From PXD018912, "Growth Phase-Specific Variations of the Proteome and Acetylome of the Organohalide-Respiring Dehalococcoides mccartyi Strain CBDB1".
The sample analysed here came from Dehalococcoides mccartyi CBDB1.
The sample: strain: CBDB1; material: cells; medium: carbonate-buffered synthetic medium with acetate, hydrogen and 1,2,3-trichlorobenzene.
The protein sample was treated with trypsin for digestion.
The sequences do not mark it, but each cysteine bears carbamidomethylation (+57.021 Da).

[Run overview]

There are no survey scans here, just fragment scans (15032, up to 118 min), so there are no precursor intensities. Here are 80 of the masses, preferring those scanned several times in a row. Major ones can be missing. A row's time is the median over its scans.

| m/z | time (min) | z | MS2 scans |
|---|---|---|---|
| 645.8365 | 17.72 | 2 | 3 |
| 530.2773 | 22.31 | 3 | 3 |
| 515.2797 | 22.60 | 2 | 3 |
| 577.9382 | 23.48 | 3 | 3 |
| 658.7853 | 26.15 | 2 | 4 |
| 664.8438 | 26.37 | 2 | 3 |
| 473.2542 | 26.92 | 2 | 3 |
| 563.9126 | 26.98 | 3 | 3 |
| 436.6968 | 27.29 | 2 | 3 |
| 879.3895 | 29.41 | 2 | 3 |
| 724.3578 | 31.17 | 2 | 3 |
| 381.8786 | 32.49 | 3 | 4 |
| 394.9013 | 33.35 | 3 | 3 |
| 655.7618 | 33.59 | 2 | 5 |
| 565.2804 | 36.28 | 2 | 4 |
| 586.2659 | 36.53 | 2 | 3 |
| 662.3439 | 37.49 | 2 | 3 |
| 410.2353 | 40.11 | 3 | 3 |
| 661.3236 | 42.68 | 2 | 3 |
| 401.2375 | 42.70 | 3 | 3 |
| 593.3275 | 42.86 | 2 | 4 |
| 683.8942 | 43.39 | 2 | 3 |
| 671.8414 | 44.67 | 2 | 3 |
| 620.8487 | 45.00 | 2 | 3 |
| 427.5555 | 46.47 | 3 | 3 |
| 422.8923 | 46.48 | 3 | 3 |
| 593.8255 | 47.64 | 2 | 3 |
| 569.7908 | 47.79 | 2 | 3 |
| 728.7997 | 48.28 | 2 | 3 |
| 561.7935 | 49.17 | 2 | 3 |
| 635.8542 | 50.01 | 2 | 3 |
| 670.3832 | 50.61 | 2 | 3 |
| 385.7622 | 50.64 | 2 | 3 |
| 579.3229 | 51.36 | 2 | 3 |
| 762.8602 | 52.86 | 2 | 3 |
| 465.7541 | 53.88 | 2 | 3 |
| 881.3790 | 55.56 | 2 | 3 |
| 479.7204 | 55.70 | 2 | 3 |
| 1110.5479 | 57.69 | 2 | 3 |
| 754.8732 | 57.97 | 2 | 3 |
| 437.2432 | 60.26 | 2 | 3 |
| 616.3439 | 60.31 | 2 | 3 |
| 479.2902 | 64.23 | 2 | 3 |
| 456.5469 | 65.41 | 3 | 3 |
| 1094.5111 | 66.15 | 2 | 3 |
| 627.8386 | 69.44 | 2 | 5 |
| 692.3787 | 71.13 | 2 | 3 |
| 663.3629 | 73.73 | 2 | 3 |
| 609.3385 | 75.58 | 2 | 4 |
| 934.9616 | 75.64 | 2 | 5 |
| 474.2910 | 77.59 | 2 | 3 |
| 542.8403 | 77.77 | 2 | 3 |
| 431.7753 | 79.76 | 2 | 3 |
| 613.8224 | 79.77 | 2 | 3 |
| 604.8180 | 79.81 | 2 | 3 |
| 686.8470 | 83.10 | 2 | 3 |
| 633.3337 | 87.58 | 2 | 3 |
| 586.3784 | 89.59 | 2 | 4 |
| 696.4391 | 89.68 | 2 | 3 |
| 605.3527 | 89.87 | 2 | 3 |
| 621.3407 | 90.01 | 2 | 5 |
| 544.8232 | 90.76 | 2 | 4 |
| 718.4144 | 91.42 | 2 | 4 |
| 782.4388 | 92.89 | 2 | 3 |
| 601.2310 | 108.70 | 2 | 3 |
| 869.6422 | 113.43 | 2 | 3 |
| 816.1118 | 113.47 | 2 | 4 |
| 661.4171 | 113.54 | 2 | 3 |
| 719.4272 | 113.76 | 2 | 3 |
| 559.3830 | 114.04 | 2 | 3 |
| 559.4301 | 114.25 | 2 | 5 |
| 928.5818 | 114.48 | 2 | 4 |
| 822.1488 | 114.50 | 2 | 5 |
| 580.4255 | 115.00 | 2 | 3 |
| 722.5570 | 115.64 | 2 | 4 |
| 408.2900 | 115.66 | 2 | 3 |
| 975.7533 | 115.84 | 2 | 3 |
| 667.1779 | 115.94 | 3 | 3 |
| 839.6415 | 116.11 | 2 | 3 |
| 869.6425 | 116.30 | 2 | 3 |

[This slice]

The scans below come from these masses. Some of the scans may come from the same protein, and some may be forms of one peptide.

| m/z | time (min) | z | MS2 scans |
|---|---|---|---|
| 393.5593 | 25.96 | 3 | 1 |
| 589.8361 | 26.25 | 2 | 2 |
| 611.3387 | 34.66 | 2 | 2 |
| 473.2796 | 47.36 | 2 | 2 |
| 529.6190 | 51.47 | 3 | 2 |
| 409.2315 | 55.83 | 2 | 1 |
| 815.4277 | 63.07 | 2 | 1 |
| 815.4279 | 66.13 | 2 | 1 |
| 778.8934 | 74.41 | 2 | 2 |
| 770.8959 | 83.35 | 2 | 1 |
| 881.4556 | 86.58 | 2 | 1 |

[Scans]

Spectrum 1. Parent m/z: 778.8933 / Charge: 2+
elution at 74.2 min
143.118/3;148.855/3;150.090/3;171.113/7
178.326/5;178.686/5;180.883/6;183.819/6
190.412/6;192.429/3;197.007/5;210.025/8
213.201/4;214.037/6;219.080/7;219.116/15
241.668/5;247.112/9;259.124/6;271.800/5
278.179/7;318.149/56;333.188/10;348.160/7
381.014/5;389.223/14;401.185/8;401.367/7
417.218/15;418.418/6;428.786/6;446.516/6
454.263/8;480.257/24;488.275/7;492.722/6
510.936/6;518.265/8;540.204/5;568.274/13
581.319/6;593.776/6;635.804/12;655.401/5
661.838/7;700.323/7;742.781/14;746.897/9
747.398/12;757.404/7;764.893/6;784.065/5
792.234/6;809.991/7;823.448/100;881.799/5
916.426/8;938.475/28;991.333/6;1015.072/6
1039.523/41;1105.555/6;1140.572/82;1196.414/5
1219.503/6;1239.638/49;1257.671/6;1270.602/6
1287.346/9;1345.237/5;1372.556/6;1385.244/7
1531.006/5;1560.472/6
Ions assigned:
333.188 y3 +SAR
480.257 y4 +F
823.448 y7 +PFV
938.475 y8 +D
1039.523 y9 +T
1140.572 y10 +T
1239.638 y11 +V
171.113 b2 +VA
318.149 b3 +M[+15.9949]
417.218 b4 +V
518.265 b5 +T
143.118 a2
389.223 a4
746.897 precursor-CH4SO++
219.080 int AM[+15.9949]
219.116 int M[+15.9949]V-CO
247.112 int M[+15.9949]V
348.160 int M[+15.9949]VT
747.398 precursor-CH4SO++ isotope
Proposed peptide: VAM[+15.9949]VTTDPFVFSAR
Conf.: confident

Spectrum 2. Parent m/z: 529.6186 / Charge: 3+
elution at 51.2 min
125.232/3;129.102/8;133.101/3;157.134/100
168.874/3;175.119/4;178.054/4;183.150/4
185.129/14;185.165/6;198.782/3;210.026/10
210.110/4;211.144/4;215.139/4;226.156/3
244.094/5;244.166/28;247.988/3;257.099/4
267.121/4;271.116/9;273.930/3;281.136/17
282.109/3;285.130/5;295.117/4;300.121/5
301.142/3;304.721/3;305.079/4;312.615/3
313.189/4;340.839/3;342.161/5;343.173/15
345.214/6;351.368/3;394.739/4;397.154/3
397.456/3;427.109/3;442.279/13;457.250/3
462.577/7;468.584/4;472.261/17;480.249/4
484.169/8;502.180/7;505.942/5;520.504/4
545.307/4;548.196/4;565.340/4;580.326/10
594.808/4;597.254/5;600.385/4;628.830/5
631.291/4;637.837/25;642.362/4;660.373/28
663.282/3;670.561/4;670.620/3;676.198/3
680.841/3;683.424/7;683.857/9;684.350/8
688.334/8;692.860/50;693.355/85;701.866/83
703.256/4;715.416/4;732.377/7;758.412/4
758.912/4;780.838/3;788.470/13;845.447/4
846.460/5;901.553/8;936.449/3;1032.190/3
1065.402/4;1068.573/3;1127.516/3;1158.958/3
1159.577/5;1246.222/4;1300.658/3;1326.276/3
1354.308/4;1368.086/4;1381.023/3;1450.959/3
Ions assigned:
244.166 y2 +PK
345.214 y3 +T
660.373 y6 +PFA
788.470 y7 +K
394.739 y7++
901.553 y8 +I
580.326 y10++ +EE
637.837 y11++ +D
701.866 y12++ +Q
758.412 y13++ +I
505.942 y13+++
185.129 b2 +AI
313.189 b3 +Q
129.102 y1-H2O
226.156 y2-H2O
545.307 y5-H2O
642.362 y6-H2O
442.279 y8-H2O++
628.830 y11-H2O++
692.860 y12-H2O++
693.355 y12-NH3++
157.134 a2
244.094 int QD
502.180 int QDEE
758.912 y13++ isotope
Proposed peptide: AIQDEEIKPFATPK
Conf.: confident

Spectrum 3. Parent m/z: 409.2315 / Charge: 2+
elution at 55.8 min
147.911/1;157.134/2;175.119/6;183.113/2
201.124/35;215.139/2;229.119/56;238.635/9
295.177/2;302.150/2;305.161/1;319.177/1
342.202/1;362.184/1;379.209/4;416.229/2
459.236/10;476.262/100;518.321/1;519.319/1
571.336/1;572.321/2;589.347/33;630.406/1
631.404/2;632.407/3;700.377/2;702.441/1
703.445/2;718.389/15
Ions assigned:
175.119 y1 +R
379.209 y3 +GF
476.262 y4 +P
238.635 y4++
589.347 y5 +I
295.177 y5++
718.389 y6 +E
229.119 b2 +VE
342.202 b3 +I
305.161 y2-NH3
362.184 y3-NH3
459.236 y4-NH3
572.321 y5-NH3
700.377 y6-H2O
201.124 a2
302.150 int PGF
Proposed peptide: VEIPGFR
Conf.: confident

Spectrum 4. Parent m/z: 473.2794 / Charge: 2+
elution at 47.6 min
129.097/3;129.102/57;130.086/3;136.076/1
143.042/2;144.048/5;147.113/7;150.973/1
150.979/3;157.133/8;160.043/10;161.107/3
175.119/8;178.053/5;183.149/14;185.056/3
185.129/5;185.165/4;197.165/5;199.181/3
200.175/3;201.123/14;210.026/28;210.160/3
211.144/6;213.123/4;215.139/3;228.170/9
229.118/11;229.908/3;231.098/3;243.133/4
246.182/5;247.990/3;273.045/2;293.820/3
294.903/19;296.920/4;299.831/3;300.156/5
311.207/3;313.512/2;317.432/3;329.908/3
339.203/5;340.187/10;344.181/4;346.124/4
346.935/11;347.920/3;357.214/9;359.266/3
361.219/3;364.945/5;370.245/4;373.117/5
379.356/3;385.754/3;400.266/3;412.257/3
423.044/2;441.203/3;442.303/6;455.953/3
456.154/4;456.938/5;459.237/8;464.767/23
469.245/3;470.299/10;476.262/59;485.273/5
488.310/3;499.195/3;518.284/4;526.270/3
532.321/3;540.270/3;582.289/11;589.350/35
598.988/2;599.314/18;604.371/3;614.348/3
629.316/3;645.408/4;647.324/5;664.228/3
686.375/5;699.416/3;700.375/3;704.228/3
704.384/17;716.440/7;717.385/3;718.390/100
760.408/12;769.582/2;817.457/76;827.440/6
Relative to scan 3, this peptide measures about 128.10 Da heavier. The peaks in common include scan 3's y1, y4, y5 and y6. Shifted by that mass: scan 3's b2 to 357.214 (b3 here), b3 to 470.299 (b4 here).
Ions assigned:
175.119 y1 +R
476.262 y4 +PGF
589.350 y5 +I
718.390 y6 +E
817.457 y7 +V
228.170 b2 +KV
357.214 b3 +E
470.299 b4 +I
459.237 y4-NH3
700.375 y6-H2O
210.160 b2-H2O
211.144 b2-NH3
339.203 b3-H2O
340.187 b3-NH3
200.175 a2
442.303 a4
464.767 precursor-NH3++
201.123 int VE-CO
215.139 int EI-CO
229.118 int VE
243.133 int EI
Proposed peptide: KVEIPGFR
Conf.: confident

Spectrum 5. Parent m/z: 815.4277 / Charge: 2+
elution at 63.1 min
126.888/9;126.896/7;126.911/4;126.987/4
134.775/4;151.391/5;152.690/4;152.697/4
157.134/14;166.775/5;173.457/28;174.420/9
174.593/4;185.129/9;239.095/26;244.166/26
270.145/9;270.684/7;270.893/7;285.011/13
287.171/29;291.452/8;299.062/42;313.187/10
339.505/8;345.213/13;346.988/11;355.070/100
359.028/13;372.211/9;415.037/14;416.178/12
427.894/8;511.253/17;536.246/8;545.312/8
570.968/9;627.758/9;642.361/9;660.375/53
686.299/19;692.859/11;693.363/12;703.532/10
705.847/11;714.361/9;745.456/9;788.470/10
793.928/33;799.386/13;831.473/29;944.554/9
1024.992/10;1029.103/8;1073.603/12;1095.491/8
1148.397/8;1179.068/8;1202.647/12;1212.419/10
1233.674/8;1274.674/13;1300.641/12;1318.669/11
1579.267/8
Against scan 2, the neutral mass is about 43.01 Da heavier. The peaks in common include scan 2's b2, b3, y2, y3 and y6. Moved by the same mass: that scan's y7 to 831.473, y8 to 944.554.
Ions assigned:
244.166 y2 +PK
345.213 y3 +T
660.375 y6 +PFA
831.473 y7 +K[+43.0058]
944.554 y8 +I
1073.603 y9 +E
1202.647 y10 +E
185.129 b2 +AI
313.187 b3 +Q
686.299 b6 +DEE
799.386 b7 +I
545.312 y5-H2O
642.361 y6-H2O
1300.641 y11-NH3
714.361 y12-H2O++
157.134 a2
270.145 int ATP
Proposed peptide: AIQDEEIK[+43.0058]PFATPK
Conf.: probable

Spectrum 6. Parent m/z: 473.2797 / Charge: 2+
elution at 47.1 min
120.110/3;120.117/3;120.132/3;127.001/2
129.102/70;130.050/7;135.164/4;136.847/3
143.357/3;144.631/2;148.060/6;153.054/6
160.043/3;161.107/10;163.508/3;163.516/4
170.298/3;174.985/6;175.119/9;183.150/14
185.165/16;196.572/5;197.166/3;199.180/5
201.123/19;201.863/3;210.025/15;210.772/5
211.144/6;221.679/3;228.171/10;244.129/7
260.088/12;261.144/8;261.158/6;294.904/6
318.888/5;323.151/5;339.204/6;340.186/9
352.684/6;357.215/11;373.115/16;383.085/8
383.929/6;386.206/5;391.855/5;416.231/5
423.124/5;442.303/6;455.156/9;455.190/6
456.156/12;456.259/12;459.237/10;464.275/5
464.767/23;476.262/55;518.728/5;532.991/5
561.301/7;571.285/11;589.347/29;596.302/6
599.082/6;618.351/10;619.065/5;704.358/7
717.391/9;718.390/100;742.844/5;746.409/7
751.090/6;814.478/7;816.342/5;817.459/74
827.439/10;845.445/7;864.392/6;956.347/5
Same precursor as scan 4. Recurring here: that scan's b2, b3, y1, y4, y5, y6 and y7.
Ions assigned:
175.119 y1 +R
476.262 y4 +PGF
589.347 y5 +I
718.390 y6 +E
817.459 y7 +V
228.171 b2 +KV
357.215 b3 +E
459.237 y4-NH3
211.144 b2-NH3
339.204 b3-H2O
340.186 b3-NH3
464.275 precursor-H2O++
464.767 precursor-NH3++
Proposed peptide: KVEIPGFR
Conf.: confident

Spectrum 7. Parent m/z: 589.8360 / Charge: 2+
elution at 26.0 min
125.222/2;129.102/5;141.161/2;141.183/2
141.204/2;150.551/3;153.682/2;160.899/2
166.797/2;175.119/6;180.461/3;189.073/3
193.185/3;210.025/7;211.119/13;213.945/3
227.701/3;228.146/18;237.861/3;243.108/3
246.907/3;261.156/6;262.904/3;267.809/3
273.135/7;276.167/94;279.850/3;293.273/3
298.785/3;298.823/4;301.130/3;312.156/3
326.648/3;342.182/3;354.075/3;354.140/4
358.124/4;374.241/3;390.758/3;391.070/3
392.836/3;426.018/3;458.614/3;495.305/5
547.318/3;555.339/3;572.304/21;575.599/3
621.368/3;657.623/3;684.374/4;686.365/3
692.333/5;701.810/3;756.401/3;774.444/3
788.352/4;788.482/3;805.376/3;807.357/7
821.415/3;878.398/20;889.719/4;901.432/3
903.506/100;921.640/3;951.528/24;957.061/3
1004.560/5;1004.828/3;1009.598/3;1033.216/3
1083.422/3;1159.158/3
Ions assigned:
175.119 y1 +R
276.167 y2 +T
684.374 y6
951.528 y9 +PVA
228.146 b2 +AR
495.305 b5 +PVA
788.482 b8 +PPV
903.506 b9 +D
1004.560 b10 +T
211.119 b2-NH3
312.156 int PVD
Proposed peptide: ARPVAPPVDTR
Conf.: confident

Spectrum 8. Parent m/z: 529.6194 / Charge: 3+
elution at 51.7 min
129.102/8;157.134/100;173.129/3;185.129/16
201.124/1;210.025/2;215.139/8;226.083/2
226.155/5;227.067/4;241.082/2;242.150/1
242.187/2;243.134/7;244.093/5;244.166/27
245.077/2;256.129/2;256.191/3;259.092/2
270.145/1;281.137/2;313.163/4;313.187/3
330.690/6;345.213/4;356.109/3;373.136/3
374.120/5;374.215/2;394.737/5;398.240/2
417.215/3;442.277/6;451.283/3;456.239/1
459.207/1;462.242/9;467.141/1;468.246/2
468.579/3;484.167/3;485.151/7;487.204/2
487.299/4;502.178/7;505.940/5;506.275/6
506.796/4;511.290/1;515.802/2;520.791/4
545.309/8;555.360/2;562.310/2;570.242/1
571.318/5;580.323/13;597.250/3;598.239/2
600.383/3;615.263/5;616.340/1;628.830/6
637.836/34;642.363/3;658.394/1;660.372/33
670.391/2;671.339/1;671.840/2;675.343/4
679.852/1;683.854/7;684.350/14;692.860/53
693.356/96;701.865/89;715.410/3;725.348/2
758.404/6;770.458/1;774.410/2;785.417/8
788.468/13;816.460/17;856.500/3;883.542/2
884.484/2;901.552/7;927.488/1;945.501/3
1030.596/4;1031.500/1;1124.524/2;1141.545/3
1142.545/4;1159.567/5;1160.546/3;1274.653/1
Same precursor as scan 2. Shared peaks include that scan's y7, y7++, y8, y10++, y11++, y12++, y13++ and y13+++.
Ions assigned:
244.166 y2 +PK
345.213 y3 +T
660.372 y6 +PFA
330.690 y6++
788.468 y7 +K
394.737 y7++
901.552 y8 +I
451.283 y8++
1030.596 y9 +E
515.802 y9++
580.323 y10++ +E
1274.653 y11 +D
637.836 y11++
701.865 y12++ +Q
468.246 y12+++
758.404 y13++ +I
505.940 y13+++
185.129 b2 +AI
313.187 b3 +Q
927.488 b8
129.102 y1-H2O
226.155 y2-H2O
398.240 y4-H2O
545.309 y5-H2O
642.363 y6-H2O
770.458 y7-H2O
883.542 y8-H2O
442.277 y8-H2O++
506.796 y9-H2O++
571.318 y10-H2O++
628.830 y11-H2O++
692.860 y12-H2O++
693.356 y12-NH3++
157.134 a2
215.139 int EI-CO
227.067 int DE-H2O
241.082 int EE-H2O
242.150 int IQ
242.187 int IK
243.134 int EI
244.093 int QD
245.077 int DE
259.092 int EE
270.145 int ATP
356.109 int DEE-H2O
373.136 int QDE
374.120 int DEE
417.215 int PFAT
487.204 int DEEI
502.178 int QDEE
468.579 y12+++ isotope
506.275 y13+++ isotope
Proposed peptide: AIQDEEIKPFATPK
Conf.: confident

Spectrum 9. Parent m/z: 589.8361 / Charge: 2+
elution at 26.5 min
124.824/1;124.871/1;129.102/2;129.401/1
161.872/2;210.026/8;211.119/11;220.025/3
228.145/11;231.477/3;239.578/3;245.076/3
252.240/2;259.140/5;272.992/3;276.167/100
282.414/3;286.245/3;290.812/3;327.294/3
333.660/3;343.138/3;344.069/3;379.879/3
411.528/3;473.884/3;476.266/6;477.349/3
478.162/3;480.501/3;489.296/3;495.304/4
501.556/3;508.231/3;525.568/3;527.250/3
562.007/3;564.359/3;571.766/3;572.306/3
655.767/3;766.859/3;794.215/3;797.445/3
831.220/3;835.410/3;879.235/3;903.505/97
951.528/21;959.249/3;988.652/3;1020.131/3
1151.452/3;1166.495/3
The same precursor as scan 7. Recurring here: that scan's b2, b5, b9, y2 and y9.
Ions assigned:
276.167 y2 +TR
951.528 y9
476.266 y9++
228.145 b2 +AR
495.304 b5 +PVA
903.505 b9
259.140 y2-NH3
211.119 b2-NH3
Proposed peptide: ARPVAPPVDTR
Conf.: probable

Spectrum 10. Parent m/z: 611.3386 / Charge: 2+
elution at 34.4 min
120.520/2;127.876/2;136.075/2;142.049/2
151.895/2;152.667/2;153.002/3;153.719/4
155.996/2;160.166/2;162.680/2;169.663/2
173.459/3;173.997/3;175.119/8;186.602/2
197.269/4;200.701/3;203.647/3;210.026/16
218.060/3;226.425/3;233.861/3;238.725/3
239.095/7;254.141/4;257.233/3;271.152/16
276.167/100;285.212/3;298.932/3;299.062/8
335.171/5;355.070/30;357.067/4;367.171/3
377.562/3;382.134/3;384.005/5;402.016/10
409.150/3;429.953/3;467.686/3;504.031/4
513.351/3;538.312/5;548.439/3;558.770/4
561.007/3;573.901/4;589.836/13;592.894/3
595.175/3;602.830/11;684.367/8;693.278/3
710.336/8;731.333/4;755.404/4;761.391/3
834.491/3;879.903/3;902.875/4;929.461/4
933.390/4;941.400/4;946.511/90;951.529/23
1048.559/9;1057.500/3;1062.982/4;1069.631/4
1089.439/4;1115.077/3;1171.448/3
Relative to scan 9, this peptide measures about 43.01 Da heavier. The peaks in common include scan 9's y2 and y9. Moved by the same mass: that scan's b2 to 271.152, b5 to 538.312, b9 to 946.511.
Ions assigned:
175.119 y1 +R
276.167 y2 +T
684.367 y6
755.404 y7 +A
951.529 y9 +PV
271.152 b2 +[+43.0058]-AR
538.312 b5 +PVA
946.511 b9
602.830 precursor-NH3++
Proposed peptide: [+43.0058]-ARPVAPPVDTR
Conf.: likely

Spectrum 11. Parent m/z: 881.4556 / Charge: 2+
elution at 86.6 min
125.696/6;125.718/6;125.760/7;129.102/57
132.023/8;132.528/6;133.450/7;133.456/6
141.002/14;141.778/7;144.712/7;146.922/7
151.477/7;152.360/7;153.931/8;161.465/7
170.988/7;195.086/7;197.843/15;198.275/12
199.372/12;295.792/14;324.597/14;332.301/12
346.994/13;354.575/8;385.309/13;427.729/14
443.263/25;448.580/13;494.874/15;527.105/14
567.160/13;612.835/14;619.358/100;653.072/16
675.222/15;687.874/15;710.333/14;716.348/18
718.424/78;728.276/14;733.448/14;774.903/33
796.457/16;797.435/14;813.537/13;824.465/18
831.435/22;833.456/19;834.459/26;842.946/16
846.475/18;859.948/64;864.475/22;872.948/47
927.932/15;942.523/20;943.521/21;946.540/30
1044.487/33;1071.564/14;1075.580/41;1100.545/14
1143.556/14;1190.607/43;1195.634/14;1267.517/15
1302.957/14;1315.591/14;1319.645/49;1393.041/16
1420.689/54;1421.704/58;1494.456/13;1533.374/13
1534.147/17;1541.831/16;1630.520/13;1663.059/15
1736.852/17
Ions assigned:
619.358 y5
718.424 y6 +V
833.456 y7 +D
946.540 y8 +L
1075.580 y9 +E
1190.607 y10 +D
1319.645 y11 +E
1420.689 y12 +T
774.903 y13++ +K
831.435 y14++ +I
443.263 b4
1044.487 b9
1143.556 b10 +V
872.948 precursor-NH3++
1421.704 y12 isotope
Proposed peptide: [+43.0058]-GIKTEDELDVPSFLR
Conf.: likely

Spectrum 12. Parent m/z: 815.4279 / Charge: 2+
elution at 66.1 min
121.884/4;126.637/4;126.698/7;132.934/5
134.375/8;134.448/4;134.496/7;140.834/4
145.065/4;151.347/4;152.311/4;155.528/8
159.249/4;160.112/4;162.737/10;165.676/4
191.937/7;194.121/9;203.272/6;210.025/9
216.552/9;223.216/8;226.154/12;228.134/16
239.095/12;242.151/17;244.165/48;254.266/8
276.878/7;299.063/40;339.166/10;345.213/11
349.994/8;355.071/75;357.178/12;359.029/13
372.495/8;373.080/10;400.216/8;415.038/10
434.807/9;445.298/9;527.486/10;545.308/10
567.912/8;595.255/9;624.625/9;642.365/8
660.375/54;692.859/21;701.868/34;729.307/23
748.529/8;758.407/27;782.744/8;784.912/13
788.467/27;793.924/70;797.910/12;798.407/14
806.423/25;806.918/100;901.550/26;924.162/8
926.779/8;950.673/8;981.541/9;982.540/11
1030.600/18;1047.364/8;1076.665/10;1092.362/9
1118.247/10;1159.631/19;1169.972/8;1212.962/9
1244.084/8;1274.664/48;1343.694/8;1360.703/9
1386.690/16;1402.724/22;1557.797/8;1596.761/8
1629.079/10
Same precursor as scan 5, but 3 min later. A modification may sit on another residue here, which would move the fragments between the two sites. Recurring here: that scan's y2, y3 and y6.
Ions assigned:
244.165 y2 +PK
345.213 y3 +T
660.375 y6 +PFA
788.467 y7 +K
901.550 y8 +I
1030.600 y9 +E
1159.631 y10 +E
1274.664 y11 +D
1402.724 y12 +Q
701.868 y12++
758.407 y13++ +I
228.134 b2 +[+43.0058]-AI
729.307 b6
1386.690 b12
226.154 y2-H2O
545.308 y5-H2O
642.365 y6-H2O
692.859 y12-H2O++
339.166 b3-NH3
806.423 precursor-H2O++
806.918 precursor-NH3++
242.151 int IQ
357.178 int IQD
Proposed peptide: [+43.0058]-AIQDEEIKPFATPK
Conf.: likely

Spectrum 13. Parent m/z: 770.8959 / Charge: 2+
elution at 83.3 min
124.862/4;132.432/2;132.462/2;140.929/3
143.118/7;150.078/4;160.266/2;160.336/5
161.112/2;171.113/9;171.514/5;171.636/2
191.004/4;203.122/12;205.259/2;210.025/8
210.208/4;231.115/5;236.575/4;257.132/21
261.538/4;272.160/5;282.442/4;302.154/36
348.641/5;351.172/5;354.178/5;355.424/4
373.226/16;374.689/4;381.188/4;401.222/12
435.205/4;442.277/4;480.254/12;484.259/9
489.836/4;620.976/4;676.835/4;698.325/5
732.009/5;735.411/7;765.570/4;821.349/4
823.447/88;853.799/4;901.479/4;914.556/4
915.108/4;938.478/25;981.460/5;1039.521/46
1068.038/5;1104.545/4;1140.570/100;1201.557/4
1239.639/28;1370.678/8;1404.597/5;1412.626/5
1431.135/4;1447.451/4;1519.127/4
Against scan 1, the neutral mass is about 15.99 Da lighter. Recurring here: that scan's b2, y4, y7, y8, y9, y10 and y11. Moved by the same mass: scan 1's b3 to 302.154, b4 to 401.222.
Ions assigned:
480.254 y4
823.447 y7 +PFV
938.478 y8 +D
1039.521 y9 +T
1140.570 y10 +T
1239.639 y11 +V
1370.678 y12 +M
171.113 b2 +VA
302.154 b3 +M
401.222 b4 +V
676.835 y12-H2O++
484.259 b5-H2O
143.118 a2
373.226 a4
203.122 int MV-CO
231.115 int MV
Proposed peptide: VAMVTTDPFVFSAR
Conf.: confident

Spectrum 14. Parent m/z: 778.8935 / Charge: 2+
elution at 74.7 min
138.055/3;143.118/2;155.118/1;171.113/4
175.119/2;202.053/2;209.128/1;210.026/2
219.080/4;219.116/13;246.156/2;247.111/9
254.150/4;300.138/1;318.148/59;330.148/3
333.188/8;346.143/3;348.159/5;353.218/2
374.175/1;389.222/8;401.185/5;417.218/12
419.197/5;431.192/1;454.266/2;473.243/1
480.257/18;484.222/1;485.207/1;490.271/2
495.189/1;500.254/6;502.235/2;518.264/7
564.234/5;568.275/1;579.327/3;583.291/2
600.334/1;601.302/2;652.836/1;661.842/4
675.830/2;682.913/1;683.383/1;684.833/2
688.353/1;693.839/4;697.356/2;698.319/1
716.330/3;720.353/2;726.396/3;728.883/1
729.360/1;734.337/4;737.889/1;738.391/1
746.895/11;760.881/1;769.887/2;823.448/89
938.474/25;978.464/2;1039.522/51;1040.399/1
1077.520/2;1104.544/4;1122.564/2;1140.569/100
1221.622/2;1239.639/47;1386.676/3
Same precursor as scan 1. Shared peaks include that scan's b5, y3, y4, y7, y8, y9, y10 and y11.
Ions assigned:
175.119 y1 +R
246.156 y2 +A
333.188 y3 +S
480.257 y4 +F
579.327 y5 +V
726.396 y6 +F
823.448 y7 +P
938.474 y8 +D
1039.522 y9 +T
1140.569 y10 +T
1239.639 y11 +V
1386.676 y12 +M[+15.9949]
693.839 y12++
729.360 y13++ +A
171.113 b2 +VA
318.148 b3 +M[+15.9949]
417.218 b4 +V
518.264 b5 +T
734.337 b7 +TD
978.464 b9 +PF
1077.520 b10 +V
1122.564 y10-H2O
1221.622 y11-H2O
661.842 y12-CH4SO++
684.833 y12-H2O++
697.356 y13-CH4SO++
720.353 y13-H2O++
254.150 b3-CH4SO
300.138 b3-H2O
353.218 b4-CH4SO
454.266 b5-CH4SO
500.254 b5-H2O
601.302 b6-H2O
716.330 b7-H2O
143.118 a2
389.222 a4
490.271 a5
746.895 precursor-CH4SO++
769.887 precursor-H2O++
219.080 int AM[+15.9949]
219.116 int M[+15.9949]V-CO
247.111 int M[+15.9949]V
330.148 int M[+15.9949]VT-H2O
348.159 int M[+15.9949]VT
419.197 int AM[+15.9949]VT
Proposed peptide: VAM[+15.9949]VTTDPFVFSAR
Conf.: confident

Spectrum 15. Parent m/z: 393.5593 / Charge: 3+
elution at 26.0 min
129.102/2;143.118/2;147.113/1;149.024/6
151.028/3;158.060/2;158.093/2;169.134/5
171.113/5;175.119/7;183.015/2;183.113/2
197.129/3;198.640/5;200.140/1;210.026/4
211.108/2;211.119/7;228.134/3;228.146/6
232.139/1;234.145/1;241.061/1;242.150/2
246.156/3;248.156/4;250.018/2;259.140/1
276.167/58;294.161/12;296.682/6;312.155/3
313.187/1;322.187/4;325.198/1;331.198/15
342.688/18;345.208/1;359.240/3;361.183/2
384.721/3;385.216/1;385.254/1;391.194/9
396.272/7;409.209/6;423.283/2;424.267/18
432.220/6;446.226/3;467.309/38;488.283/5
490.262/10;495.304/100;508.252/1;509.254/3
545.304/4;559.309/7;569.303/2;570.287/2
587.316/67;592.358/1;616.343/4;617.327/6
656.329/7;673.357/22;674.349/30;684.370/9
The same neutral mass as scan 7, in a different charge state and at about the same time. Shared peaks include that scan's b2, b5, y1, y2 and y6.
Ions assigned:
175.119 y1 +R
276.167 y2 +T
391.194 y3 +D
490.262 y4 +V
587.316 y5 +P
294.161 y5++
684.370 y6 +P
342.688 y6++
228.146 b2 +AR
325.198 b3 +P
424.267 b4 +V
495.304 b5 +A
248.156 b5++
592.358 b6 +P
296.682 b6++
345.208 b7++ +P
158.093 y1-NH3
259.140 y2-NH3
569.303 y5-H2O
570.287 y5-NH3
211.119 b2-NH3
396.272 a4
467.309 a5
169.134 int PV-CO
197.129 int PV
312.155 int PVD
409.209 int PPVD
Proposed peptide: ARPVAPPVDTR
Conf.: confident
Apparently also in the isolation window: LGEEIAR, charge 2, m/z 394.22; its peaks: b2 171.113, y2 246.156, y3 359.240, y4 488.283, y5 617.327, y6 674.349

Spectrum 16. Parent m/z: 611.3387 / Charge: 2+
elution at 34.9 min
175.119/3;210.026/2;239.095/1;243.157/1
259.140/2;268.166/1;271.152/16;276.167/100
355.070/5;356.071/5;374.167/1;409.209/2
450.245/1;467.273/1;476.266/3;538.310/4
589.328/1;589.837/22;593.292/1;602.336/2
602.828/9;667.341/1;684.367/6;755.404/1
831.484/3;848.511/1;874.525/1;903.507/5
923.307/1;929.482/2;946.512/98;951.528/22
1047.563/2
Compared with scan 9, the neutral mass is about 43.01 Da heavier. Recurring here: that scan's y2, y9 and y9++. Shifted by that mass: scan 9's b2 to 271.152, b5 to 538.310, b9 to 946.512.
Ions assigned:
175.119 y1 +R
276.167 y2 +T
684.367 y6
755.404 y7 +A
951.528 y9 +PV
476.266 y9++
271.152 b2 +[+43.0058]-AR
467.273 b4 +PV
538.310 b5 +A
831.484 b8 +PPV
946.512 b9 +D
1047.563 b10 +T
259.140 y2-NH3
374.167 y3-NH3
667.341 y6-NH3
450.245 b4-NH3
929.482 b9-NH3
243.157 a2
602.336 precursor-H2O++
602.828 precursor-NH3++
268.166 int PVA
409.209 int PPVD
Proposed peptide: [+43.0058]-ARPVAPPVDTR
Conf.: likely

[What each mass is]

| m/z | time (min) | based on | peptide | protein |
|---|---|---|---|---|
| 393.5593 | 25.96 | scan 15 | ARPVAPPVDTR | ftsZ |
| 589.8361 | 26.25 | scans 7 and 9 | ARPVAPPVDTR | ftsZ |
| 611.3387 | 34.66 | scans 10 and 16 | [+43.0058]-ARPVAPPVDTR (uncertain) | ftsZ, if the peptide is right |
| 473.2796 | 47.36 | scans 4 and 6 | KVEIPGFR | tig |
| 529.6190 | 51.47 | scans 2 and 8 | AIQDEEIKPFATPK | tig |
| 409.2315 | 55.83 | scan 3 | VEIPGFR | tig |
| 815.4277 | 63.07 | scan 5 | AIQDEEIK[+43.0058]PFATPK | tig |
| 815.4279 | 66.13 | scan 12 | [+43.0058]-AIQDEEIKPFATPK (uncertain) | tig, if the peptide is right |
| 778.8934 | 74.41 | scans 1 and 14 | VAM[+15.9949]VTTDPFVFSAR | tig |
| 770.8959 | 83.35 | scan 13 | VAMVTTDPFVFSAR | tig |
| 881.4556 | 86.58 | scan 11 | [+43.0058]-GIKTEDELDVPSFLR (uncertain) | ftsZ, if the peptide is right |

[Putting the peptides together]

- Scans 1, 2, 3, 4, 5, 6, 8, 13 and 14: 4 peptides of Trigger factor (tig, Q3ZX83). These scans cover residues 38-45 and 79-106 of its 447 residues. Scan 12 may belong here too.